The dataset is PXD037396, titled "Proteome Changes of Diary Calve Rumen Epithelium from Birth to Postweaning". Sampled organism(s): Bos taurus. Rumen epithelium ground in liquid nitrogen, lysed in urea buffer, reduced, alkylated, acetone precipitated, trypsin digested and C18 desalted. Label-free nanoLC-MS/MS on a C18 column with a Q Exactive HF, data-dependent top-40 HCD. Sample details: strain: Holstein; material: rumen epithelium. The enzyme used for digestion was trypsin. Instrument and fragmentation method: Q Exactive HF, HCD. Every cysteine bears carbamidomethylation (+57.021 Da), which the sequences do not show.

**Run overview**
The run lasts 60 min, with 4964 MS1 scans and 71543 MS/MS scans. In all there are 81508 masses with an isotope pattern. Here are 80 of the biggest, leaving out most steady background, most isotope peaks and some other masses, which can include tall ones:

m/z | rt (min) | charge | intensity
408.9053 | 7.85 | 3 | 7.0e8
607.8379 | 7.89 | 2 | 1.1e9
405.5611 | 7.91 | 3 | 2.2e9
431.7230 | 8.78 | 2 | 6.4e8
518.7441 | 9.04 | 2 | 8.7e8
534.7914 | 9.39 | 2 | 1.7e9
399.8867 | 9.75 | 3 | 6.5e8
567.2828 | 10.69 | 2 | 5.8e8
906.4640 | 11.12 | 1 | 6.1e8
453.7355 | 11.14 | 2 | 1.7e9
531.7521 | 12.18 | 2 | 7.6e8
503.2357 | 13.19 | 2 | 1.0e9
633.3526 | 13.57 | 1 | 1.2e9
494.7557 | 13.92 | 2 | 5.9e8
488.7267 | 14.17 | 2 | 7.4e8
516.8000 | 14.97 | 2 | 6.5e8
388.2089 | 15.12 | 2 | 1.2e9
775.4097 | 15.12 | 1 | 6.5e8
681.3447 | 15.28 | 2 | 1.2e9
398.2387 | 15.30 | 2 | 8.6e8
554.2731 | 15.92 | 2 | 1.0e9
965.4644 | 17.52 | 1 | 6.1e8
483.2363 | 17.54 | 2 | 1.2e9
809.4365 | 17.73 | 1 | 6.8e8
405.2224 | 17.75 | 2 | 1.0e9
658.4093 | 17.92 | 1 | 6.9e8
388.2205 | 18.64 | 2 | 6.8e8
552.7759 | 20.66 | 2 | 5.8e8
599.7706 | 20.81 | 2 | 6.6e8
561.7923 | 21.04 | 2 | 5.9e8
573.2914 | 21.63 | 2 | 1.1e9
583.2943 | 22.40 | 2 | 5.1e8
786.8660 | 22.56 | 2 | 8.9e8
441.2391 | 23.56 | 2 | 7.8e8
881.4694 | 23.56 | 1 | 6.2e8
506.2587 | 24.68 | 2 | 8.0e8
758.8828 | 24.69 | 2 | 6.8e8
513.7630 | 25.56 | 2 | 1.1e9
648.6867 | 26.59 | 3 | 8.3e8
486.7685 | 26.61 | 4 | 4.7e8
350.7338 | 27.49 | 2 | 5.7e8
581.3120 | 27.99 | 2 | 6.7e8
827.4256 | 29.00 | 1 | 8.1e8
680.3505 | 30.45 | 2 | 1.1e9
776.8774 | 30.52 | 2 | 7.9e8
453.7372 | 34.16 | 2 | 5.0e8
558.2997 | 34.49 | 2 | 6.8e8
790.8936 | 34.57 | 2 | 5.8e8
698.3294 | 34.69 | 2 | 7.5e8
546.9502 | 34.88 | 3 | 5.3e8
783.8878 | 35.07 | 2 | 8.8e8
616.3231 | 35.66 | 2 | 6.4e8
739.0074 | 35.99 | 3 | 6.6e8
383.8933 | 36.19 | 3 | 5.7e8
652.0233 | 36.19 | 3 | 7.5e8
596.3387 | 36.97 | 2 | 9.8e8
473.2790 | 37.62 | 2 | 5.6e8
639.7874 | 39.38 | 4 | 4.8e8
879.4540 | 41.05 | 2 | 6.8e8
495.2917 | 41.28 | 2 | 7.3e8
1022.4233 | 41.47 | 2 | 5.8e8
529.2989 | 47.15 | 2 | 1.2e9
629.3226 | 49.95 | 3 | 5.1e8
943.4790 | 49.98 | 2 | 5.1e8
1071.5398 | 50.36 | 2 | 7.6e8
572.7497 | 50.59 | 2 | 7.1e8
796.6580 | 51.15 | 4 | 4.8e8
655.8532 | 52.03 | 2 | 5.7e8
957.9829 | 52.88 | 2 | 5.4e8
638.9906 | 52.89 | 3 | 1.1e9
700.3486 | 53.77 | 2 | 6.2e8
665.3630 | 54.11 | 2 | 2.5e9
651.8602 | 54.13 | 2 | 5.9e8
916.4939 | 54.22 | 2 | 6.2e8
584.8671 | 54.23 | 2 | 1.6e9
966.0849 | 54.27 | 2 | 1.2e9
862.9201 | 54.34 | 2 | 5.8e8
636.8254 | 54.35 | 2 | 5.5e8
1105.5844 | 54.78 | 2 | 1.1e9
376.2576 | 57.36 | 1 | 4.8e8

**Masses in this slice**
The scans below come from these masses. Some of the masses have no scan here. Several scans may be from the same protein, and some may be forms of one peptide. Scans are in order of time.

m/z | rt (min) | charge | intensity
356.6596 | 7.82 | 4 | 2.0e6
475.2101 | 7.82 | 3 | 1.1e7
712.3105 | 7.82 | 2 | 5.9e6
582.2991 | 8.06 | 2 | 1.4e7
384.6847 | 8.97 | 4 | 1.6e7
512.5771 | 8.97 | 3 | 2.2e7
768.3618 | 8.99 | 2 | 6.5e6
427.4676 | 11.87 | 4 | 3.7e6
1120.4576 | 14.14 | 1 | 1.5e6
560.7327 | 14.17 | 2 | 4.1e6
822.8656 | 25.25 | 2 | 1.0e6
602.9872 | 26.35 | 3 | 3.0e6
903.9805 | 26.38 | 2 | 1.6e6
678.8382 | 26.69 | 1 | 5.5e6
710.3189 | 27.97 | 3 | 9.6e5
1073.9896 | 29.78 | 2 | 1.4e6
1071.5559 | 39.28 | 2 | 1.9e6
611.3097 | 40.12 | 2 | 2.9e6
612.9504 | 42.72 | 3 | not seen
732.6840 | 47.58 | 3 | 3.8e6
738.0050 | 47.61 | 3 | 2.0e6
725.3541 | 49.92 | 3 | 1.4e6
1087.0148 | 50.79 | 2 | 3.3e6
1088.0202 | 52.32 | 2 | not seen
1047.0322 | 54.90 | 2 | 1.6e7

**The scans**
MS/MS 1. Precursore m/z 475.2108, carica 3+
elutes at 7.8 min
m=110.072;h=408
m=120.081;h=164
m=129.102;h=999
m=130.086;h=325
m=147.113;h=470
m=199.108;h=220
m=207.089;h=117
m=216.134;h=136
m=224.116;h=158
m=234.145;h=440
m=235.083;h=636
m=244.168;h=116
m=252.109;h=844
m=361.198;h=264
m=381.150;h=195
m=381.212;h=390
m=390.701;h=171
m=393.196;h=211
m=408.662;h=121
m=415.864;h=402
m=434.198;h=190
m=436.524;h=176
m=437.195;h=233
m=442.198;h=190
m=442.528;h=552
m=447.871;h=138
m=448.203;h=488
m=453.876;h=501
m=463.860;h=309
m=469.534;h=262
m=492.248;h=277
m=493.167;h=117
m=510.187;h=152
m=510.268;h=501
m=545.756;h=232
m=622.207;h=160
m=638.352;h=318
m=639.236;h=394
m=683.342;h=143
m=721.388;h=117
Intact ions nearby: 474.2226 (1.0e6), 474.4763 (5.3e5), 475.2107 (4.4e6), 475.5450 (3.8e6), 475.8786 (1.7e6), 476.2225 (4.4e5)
ID: NHEEEM[Oxidation]KEFSK (confident)
Source protein: IF rod domain-containing protein (KRT13, A0A3Q1LJB2)
Annotated peaks:
- y1-H2O, 129.10
- b2, 252.11
- b2-NH3, 235.08
- precursor-CH4SO(3+), 453.88
- y1, 147.11
- y2, 234.15
- imm(H), 110.07
- b5, 639.24
- y3, 381.21
- y1-NH3, 130.09
- y5, 638.35
- y4-H2O, 492.25
- y6-CH4SO(2+), 361.20
- precursor-NH3(3+), 469.53
- y10(3+), 437.20
- y6(2+), 393.20
- b3, 381.15
- imm(F), 120.08
- b5-NH3, 622.21
- a2, 224.12
- b4, 510.19
- y2-H2O, 216.13
- b4-NH3, 493.17
- y6-CH4SO, 721.39

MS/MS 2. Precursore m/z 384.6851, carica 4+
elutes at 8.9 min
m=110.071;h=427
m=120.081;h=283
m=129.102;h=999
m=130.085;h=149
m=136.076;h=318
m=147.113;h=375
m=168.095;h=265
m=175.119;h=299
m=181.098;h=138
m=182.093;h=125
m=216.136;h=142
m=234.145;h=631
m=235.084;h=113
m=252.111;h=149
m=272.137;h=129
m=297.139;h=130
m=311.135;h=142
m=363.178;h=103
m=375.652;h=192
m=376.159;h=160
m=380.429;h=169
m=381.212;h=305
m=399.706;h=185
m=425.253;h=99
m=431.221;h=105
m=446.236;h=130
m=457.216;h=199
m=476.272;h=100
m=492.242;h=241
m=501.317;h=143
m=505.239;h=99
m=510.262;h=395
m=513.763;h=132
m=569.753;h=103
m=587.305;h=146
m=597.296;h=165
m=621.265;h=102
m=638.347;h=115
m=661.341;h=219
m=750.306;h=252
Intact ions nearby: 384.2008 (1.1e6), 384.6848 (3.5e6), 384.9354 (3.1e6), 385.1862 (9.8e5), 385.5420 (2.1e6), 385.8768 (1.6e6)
Compared with scan 1, this peptide measures about 112.10 Da heavier. Shared peaks include scan 1's y1, y2, y3 and y5.
ID: KNHEEEMKEFSK (fairly confident)
Source protein: IF rod domain-containing protein (KRT13, A0A3Q1LJB2)
Annotated peaks:
- y1-H2O, 129.10
- y2, 234.15
- imm(H), 110.07
- y4, 510.26
- y1, 147.11
- y3, 381.21
- imm(F), 120.08
- b6-NH3, 750.31
- y4-H2O, 492.24
- b6-NH3(2+), 375.65
- precursor-NH3(4+), 380.43
- y1-NH3, 130.09
- int NH, 252.11
- b5-NH3(2+), 311.14
- y2-H2O, 216.14
- b3-NH3(2+), 182.09
- y5, 638.35
- b9-NH3(2+), 569.75
- b3-NH3, 363.18
- b5-NH3, 621.27
- y8-H2O(2+), 505.24

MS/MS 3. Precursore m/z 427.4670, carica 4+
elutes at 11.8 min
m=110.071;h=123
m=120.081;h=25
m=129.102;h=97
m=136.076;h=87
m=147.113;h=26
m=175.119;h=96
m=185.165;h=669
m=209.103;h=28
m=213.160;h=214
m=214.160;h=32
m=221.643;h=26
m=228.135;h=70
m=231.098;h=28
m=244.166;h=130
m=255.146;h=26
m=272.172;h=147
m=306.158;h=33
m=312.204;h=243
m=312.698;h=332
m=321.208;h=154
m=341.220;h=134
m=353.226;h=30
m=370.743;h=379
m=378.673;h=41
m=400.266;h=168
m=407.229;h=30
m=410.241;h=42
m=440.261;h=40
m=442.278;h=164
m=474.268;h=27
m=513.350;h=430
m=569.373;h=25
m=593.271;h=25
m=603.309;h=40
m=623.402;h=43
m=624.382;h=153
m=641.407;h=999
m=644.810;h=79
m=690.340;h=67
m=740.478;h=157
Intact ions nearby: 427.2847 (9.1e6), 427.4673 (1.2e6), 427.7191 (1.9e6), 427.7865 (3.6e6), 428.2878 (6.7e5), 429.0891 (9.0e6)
ID: LPAHPCATECKPAVR (tentative)
Source protein: Keratin 36 (KRT36, F1MI98) (or a close relative), if the peptide is right
Annotated peaks:
- y4, 442.28
- imm(H), 110.07
- y1, 175.12
- y11(2+), 644.81
- y4(2+), 221.64

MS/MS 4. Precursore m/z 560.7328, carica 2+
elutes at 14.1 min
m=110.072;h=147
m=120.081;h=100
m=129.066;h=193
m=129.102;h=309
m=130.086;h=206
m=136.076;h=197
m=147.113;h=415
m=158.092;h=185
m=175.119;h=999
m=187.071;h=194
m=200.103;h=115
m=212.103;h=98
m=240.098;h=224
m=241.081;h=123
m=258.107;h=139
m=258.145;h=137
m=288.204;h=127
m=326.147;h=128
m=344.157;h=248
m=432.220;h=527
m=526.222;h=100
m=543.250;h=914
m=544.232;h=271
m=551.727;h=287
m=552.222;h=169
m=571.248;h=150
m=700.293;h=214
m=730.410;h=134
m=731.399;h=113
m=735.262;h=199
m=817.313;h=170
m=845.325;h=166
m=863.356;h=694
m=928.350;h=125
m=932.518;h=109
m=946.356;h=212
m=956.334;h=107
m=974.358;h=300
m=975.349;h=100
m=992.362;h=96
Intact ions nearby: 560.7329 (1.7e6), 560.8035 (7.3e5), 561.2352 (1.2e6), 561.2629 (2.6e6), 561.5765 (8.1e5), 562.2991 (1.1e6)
ID: EQYEAMAEK + a sodium ion in place of a proton (+21.982 Da) (site open) (fairly confident)
Source protein: IF rod domain-containing protein (KRT13, A0A3Q1LJB2)
Annotated peaks:
- y7, 863.36
- y1, 147.11
- y1-H2O, 129.10
- b8, 974.36
- precursor-H2O(2+), 551.73
- b2-H2O, 240.10
- y6, 700.29
- a8, 946.36
- y1-NH3, 130.09
- imm(Y), 136.08
- a7, 817.31
- precursor-NH3(2+), 552.22
- b7, 845.33
- b2, 258.11
- y2-H2O, 258.15
- b2-NH3, 241.08
- b8-H2O, 956.33

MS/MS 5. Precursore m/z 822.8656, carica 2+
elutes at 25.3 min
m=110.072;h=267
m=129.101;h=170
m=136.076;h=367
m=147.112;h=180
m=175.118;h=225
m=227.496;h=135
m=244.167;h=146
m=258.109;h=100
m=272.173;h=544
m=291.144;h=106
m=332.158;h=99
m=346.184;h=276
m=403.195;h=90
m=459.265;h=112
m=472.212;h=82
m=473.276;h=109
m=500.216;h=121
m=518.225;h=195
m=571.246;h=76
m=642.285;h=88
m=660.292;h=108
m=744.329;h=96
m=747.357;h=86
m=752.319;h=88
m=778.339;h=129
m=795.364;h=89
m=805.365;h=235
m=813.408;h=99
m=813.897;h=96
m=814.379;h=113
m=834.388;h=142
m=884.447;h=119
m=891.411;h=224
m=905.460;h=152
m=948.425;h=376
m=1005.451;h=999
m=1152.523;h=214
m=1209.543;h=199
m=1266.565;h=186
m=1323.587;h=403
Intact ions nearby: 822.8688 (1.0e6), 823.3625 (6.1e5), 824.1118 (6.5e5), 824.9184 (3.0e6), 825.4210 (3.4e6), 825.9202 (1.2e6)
ID: ASYGGGFGGGSCQLGGGR (confident)
Source protein: IF rod domain-containing protein (KRT13, A0A3Q1LJB2)
Annotated peaks:
- y11, 1005.45
- y15, 1323.59
- y10, 948.43
- imm(Y), 136.08
- y4, 346.18
- y1, 175.12
- y9, 891.41
- y12, 1152.52
- y13, 1209.54
- y14, 1266.57
- y8, 834.39
- y17-H2O(2+), 778.34
- y5, 459.27
- y7, 747.36

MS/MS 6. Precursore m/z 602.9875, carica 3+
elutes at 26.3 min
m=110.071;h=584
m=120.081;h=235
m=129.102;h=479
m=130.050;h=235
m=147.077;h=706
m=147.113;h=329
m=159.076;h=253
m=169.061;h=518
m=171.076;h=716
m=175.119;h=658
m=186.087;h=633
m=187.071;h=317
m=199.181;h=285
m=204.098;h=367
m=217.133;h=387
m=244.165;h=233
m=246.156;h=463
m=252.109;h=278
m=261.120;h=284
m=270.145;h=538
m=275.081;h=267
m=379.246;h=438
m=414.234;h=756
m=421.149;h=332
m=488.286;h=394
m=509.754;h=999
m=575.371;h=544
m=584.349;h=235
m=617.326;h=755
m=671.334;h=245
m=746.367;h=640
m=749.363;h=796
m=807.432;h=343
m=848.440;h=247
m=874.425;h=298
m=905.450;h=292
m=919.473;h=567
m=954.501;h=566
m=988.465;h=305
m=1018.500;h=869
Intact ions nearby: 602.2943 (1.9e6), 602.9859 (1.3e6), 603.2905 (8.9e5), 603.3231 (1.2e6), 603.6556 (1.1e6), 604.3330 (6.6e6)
ID: KIHPVPFNQEELEAR (confident)
Source protein: UDP-glucuronosyltransferase (UGT1A6, O18736)
Annotated peaks:
- y5, 617.33
- y1, 175.12
- y6, 746.37
- imm(H), 110.07
- b5, 575.37
- y2, 246.16
- b3, 379.25
- y4, 488.29
- y8, 988.47
- y7, 874.43
- imm(F), 120.08

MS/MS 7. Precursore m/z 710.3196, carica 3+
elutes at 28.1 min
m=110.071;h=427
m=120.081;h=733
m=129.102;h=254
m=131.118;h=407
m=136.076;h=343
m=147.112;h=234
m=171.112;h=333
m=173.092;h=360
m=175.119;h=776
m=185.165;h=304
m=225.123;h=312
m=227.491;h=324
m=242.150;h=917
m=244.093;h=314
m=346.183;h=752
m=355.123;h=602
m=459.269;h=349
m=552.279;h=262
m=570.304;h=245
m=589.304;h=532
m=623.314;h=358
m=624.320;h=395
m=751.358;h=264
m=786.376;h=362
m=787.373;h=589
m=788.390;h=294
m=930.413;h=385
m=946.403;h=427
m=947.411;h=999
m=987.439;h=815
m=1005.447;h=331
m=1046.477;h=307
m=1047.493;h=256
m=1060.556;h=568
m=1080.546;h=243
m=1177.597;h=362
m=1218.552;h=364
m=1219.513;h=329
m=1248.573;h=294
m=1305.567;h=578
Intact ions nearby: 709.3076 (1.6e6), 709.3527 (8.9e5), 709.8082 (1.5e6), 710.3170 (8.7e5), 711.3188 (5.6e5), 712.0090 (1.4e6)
ID: LQSSSASYGGGFGGGS[Dehydrated]CQLGGGR (doubtful)
Source protein: IF rod domain-containing protein (KRT13, A0A3Q1LJB2), if the peptide is right
Annotated peaks:
- b2, 242.15
- y11, 987.44
- y1, 175.12
- y4, 346.18
- imm(F), 120.08
- y15, 1305.57
- y10, 930.41
- y5, 459.27
- imm(Y), 136.08
- b2-NH3, 225.12
- y14, 1248.57
- y6-NH3, 570.30

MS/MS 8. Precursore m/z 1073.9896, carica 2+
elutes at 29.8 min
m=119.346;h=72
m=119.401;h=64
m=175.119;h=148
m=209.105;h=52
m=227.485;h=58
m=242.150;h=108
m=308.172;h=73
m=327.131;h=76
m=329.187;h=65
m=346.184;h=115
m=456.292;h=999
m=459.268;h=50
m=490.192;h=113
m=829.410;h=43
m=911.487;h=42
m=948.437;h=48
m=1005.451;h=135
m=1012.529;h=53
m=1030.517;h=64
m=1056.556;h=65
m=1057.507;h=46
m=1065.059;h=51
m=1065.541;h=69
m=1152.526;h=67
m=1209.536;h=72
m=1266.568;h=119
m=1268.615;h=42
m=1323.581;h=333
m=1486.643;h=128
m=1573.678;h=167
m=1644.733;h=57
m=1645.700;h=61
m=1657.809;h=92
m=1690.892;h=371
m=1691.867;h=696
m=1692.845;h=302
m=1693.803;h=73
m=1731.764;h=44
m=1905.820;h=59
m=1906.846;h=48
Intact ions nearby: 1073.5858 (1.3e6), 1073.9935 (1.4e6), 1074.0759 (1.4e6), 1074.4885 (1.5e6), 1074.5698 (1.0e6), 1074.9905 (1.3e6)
Relative to scan 5, this peptide measures about 502.25 Da heavier. The peaks in common include scan 5's y4, y5, y10, y11, y12, y13, y14 and y15.
ID: LQSSSASYGGGFGGGSCQLGGGR (confident)
Source protein: IF rod domain-containing protein (KRT13, A0A3Q1LJB2)
Annotated peaks:
- y15, 1323.58
- y17, 1573.68
- y1, 175.12
- y11, 1005.45
- y16, 1486.64
- y14, 1266.57
- y4, 346.18
- b2, 242.15
- y13, 1209.54
- y12, 1152.53
- b3, 329.19
- y21, 1905.82
- y18, 1644.73
- y5, 459.27
- y10, 948.44
- y19, 1731.76

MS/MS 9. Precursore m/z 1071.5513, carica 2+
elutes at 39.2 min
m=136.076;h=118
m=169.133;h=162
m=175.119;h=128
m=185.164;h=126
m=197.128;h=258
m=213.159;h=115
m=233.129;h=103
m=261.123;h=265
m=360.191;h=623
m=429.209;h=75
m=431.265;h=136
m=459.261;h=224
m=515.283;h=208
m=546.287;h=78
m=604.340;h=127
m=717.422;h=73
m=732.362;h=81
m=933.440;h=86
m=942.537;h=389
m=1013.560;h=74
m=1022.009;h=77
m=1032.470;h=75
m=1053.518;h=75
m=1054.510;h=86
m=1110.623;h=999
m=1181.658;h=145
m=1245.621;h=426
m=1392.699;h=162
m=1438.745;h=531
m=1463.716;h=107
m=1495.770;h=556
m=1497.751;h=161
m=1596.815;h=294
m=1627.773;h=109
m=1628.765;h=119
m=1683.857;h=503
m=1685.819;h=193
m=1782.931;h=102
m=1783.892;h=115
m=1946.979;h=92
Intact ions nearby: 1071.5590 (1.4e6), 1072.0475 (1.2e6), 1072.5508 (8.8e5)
ID: VPYVSTGPCAPAPQLSTQIR (confident)
Source protein: Keratin 36 (KRT36, F1MI98) (or a close relative)
Annotated peaks:
- y10, 1110.62
- b3, 360.19
- y14, 1495.77
- y13, 1438.75
- y16, 1683.86
- y8, 942.54
- y15, 1596.82
- int PY, 261.12
- b2, 197.13
- b4, 459.26
- a2, 169.13
- y11, 1181.66
- a4, 431.27
- y1, 175.12
- y5, 604.34
- imm(Y), 136.08
- int PY-CO, 233.13
- y17, 1782.93
- b5, 546.29
- y19(2+), 1022.01
- b10, 1032.47
- y9, 1013.56
- y6, 717.42

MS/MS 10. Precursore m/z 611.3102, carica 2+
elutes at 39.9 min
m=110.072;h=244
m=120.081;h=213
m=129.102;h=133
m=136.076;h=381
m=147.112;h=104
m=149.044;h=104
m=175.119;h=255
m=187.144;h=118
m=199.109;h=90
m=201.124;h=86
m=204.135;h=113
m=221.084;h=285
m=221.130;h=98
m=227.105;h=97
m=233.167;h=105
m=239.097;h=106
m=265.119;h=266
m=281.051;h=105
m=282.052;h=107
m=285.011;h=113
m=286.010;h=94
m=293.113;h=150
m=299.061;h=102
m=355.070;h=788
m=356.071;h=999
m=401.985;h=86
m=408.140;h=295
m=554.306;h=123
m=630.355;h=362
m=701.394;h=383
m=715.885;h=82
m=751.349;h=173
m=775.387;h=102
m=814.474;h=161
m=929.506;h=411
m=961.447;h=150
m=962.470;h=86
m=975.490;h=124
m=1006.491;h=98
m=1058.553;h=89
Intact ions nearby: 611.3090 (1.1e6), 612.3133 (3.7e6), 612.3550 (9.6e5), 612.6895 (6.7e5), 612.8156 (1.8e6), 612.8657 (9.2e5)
ID: YEDLAGEVLGR (confident)
Source protein: UDP-glucuronosyltransferase (UGT1A6, O18736)
Annotated peaks:
- y9, 929.51
- y7, 701.39
- imm(Y), 136.08
- y6, 630.36
- b3, 408.14
- a2, 265.12
- y1, 175.12
- y8, 814.47
- b2, 293.11
- y10, 1058.55

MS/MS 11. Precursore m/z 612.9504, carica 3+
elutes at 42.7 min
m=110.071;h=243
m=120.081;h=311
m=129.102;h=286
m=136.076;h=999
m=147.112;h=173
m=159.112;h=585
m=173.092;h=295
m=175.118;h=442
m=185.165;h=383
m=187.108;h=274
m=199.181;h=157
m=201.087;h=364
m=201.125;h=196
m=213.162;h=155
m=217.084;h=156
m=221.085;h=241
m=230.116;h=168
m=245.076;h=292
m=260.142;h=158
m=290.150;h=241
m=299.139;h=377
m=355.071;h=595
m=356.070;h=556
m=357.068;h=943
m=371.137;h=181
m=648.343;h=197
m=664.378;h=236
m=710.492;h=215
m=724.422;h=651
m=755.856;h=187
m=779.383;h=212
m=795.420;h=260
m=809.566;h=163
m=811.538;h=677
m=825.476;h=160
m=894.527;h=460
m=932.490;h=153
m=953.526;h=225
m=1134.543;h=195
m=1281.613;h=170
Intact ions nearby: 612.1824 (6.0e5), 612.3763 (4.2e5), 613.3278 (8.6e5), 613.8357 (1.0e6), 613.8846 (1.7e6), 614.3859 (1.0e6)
ID: YYTQFSDHMTFLQR (confident)
Source protein: UDP-glucuronosyltransferase (UGT1A6, O18736)
Annotated peaks:
- imm(Y), 136.08
- y1, 175.12
- a2, 299.14
- imm(F), 120.08
- y6, 795.42
- imm(H), 110.07
- y5, 664.38
- y9, 1134.54
- y12(2+), 755.86
- y10, 1281.61
- y7, 932.49

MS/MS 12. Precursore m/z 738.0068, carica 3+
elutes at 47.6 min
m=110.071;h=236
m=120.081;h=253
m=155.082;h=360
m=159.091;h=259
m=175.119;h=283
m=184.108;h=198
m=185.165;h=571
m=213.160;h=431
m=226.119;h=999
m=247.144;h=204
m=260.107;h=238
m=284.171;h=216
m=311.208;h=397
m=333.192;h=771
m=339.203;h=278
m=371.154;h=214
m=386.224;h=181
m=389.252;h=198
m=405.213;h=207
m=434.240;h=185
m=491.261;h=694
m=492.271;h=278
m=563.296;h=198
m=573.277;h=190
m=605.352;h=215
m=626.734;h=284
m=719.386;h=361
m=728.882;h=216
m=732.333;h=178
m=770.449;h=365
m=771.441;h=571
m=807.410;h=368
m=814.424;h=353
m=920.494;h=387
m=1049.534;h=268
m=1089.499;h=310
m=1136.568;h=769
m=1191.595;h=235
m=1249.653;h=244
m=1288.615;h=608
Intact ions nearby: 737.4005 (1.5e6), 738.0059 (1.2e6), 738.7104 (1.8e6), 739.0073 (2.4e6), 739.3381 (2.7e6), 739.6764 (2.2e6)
ID: QMVGQVNVEMDATPGIDLTR and a calcium ion in place of two protons (+37.947 Da), position not fixed by the fragments (tentative)
Source protein: IF rod domain-containing protein (KRT13, A0A3Q1LJB2), if the peptide is right
Annotated peaks:
- y7, 771.44
- y1, 175.12
- b2, 260.11
- y3, 389.25
- y7(2+), 386.22
- precursor-NH3(3+), 732.33

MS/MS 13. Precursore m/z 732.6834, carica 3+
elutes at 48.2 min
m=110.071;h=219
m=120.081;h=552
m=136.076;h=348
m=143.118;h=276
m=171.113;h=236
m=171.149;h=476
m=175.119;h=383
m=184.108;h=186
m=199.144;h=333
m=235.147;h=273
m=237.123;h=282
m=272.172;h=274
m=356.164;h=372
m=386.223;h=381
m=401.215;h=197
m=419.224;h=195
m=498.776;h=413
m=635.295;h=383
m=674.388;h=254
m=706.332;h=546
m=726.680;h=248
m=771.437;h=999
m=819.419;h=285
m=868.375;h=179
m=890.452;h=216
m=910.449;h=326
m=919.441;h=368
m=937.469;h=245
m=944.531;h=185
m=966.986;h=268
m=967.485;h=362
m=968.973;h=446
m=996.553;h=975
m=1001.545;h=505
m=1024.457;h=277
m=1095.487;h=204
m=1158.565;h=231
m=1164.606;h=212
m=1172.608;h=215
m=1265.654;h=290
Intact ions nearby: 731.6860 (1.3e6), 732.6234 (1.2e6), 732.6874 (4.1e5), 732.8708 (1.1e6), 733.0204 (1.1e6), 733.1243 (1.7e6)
ID: QMVGQVNVEMDATPGIDLTR with a sodium ion in place of a proton (+21.982 Da); the site is not settled (tentative)
Source protein: IF rod domain-containing protein (KRT13, A0A3Q1LJB2), if the peptide is right
Annotated peaks:
- y7, 771.44
- y18(2+), 968.97
- y1, 175.12
- y7(2+), 386.22
- y17(2+), 919.44
- y6, 674.39
- precursor-H2O(3+), 726.68

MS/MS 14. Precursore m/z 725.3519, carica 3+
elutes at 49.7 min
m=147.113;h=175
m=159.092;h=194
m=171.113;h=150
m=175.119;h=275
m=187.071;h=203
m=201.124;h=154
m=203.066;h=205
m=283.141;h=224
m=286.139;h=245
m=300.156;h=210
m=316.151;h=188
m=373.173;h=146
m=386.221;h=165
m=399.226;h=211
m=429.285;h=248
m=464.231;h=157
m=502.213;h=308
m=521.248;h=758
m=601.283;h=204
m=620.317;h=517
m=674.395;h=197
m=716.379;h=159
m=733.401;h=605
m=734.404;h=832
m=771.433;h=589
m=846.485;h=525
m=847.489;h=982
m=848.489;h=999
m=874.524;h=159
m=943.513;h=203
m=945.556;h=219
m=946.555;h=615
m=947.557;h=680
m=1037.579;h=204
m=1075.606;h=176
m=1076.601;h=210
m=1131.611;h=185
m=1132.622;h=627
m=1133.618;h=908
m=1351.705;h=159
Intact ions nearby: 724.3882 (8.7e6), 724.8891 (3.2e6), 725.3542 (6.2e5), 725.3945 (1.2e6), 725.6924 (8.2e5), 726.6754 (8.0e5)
ID: QMVGQVNVEMDATPGIDLTR (tentative)
Source protein: IF rod domain-containing protein (KRT13, A0A3Q1LJB2), if the peptide is right
Annotated peaks:
- y7, 771.43
- y1, 175.12
- y9, 943.51
- y7(2+), 386.22
Probably mixed in: SDIGEVILVGGMTR, charge 2, m/z 723.88; its peaks: b2 203.07, b3 316.15, b4 373.17, y4 464.23, b5 502.21, y5 521.25, b6 601.28, y6 620.32, y7 733.40, y8 846.49, y9 945.56, y11 1131.61

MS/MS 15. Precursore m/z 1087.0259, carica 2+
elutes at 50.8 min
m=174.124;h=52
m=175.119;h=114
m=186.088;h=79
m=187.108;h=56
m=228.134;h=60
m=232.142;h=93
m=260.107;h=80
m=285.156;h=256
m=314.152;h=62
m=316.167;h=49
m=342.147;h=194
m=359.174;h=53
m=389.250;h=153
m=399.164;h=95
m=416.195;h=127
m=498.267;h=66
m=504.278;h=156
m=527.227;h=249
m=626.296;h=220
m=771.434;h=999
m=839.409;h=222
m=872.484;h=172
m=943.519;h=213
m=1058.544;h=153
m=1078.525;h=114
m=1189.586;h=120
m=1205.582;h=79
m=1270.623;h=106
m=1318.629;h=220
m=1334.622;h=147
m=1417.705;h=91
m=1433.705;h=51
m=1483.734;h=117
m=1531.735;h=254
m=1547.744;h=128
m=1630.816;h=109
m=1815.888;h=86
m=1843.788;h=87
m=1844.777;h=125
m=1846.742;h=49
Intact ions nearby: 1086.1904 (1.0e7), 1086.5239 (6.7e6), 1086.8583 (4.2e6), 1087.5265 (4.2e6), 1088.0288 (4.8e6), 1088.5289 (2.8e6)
ID: [Gln->pyro-Glu]-QMVGQVNVEM[Oxidation]DATPGIDLTR (fairly confident)
Source protein: IF rod domain-containing protein (KRT13, A0A3Q1LJB2)
Annotated peaks:
- y7, 771.43
- int VGQ, 285.16
- b5, 527.23
- b8, 839.41
- b6, 626.30
- y9, 943.52
- b3, 342.15
- y8, 872.48
- y4, 504.28
- y3, 389.25
- y10, 1058.54
- y12, 1334.62
- y14, 1547.74
- int MVGQ, 416.20
- y14-CH4SO, 1483.73
- y1, 175.12
- y12-CH4SO, 1270.62
- b4, 399.16
- y11, 1205.58
- int GQ, 186.09
- a3, 314.15
- int QV, 228.13
- y13, 1433.71

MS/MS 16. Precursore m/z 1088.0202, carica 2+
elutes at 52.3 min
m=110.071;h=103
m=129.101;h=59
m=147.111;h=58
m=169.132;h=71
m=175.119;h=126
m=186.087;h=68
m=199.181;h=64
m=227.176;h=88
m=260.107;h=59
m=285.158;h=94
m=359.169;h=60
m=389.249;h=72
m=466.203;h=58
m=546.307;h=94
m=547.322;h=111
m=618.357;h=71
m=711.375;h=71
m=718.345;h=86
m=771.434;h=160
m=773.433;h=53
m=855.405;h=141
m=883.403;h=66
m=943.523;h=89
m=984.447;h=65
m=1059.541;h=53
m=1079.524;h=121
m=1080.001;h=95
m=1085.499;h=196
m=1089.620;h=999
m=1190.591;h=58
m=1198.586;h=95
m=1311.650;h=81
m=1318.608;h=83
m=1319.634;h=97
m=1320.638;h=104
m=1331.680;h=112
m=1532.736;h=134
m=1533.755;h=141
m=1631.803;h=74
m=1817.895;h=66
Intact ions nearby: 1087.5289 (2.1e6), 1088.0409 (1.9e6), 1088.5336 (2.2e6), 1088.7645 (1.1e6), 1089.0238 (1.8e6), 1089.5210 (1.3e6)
ID: none found

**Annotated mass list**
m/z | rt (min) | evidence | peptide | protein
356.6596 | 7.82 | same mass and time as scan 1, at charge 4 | NHEEEM[Oxidation]KEFSK | KRT13
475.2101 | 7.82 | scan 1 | NHEEEM[Oxidation]KEFSK | KRT13
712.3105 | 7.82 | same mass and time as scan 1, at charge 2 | NHEEEM[Oxidation]KEFSK | KRT13
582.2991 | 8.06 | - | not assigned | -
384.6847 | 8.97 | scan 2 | KNHEEEMKEFSK | KRT13
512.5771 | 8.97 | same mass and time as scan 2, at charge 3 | KNHEEEMKEFSK | KRT13
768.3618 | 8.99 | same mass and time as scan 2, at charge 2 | KNHEEEMKEFSK | KRT13
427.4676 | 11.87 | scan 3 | LPAHPCATECKPAVR (uncertain) | KRT36 (or a close relative), if the peptide is right
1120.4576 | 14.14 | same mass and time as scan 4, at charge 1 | EQYEAMAEK plus a sodium ion in place of a proton (+21.982 Da), site not determined | KRT13
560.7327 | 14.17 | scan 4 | EQYEAMAEK and a sodium ion in place of a proton (+21.982 Da), position not fixed by the fragments | KRT13
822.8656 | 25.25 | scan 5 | ASYGGGFGGGSCQLGGGR | KRT13
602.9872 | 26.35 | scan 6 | KIHPVPFNQEELEAR | UGT1A6
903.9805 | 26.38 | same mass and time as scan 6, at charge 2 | KIHPVPFNQEELEAR | UGT1A6
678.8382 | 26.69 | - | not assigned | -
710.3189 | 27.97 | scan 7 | LQSSSASYGGGFGGGS[Dehydrated]CQLGGGR (only a guess) | KRT13, if the peptide is right
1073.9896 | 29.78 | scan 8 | LQSSSASYGGGFGGGSCQLGGGR | KRT13
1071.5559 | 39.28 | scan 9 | VPYVSTGPCAPAPQLSTQIR | KRT36 (or a close relative)
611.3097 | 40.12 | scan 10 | YEDLAGEVLGR | UGT1A6
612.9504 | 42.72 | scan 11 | YYTQFSDHMTFLQR | UGT1A6
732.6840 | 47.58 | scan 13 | QMVGQVNVEMDATPGIDLTR + a sodium ion in place of a proton (+21.982 Da) (site open) (only a guess) | KRT13, if the peptide is right
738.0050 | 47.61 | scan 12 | QMVGQVNVEMDATPGIDLTR with a calcium ion in place of two protons (+37.947 Da); the site is not settled (only a guess) | KRT13, if the peptide is right
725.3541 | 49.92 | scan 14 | QMVGQVNVEMDATPGIDLTR (uncertain) | KRT13, if the peptide is right
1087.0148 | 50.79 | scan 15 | [Gln->pyro-Glu]-QMVGQVNVEM[Oxidation]DATPGIDLTR | KRT13
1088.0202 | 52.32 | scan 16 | not assigned | -
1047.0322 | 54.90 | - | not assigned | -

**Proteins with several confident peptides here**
- Scans 1, 2, 4, 5, 8 and 15: 6 peptides of IF rod domain-containing protein (KRT13, A0A3Q1LJB2). These scans cover residues 5-27, 237-268 and 275-283 of its 415 residues. Scans 7, 12, 13 and 14 may belong here too.
- Scans 6, 10 and 11: 3 peptides of UDP-glucuronosyltransferase (UGT1A6, O18736). These scans cover residues 73-87, 192-205 and 226-236 of its 529 residues.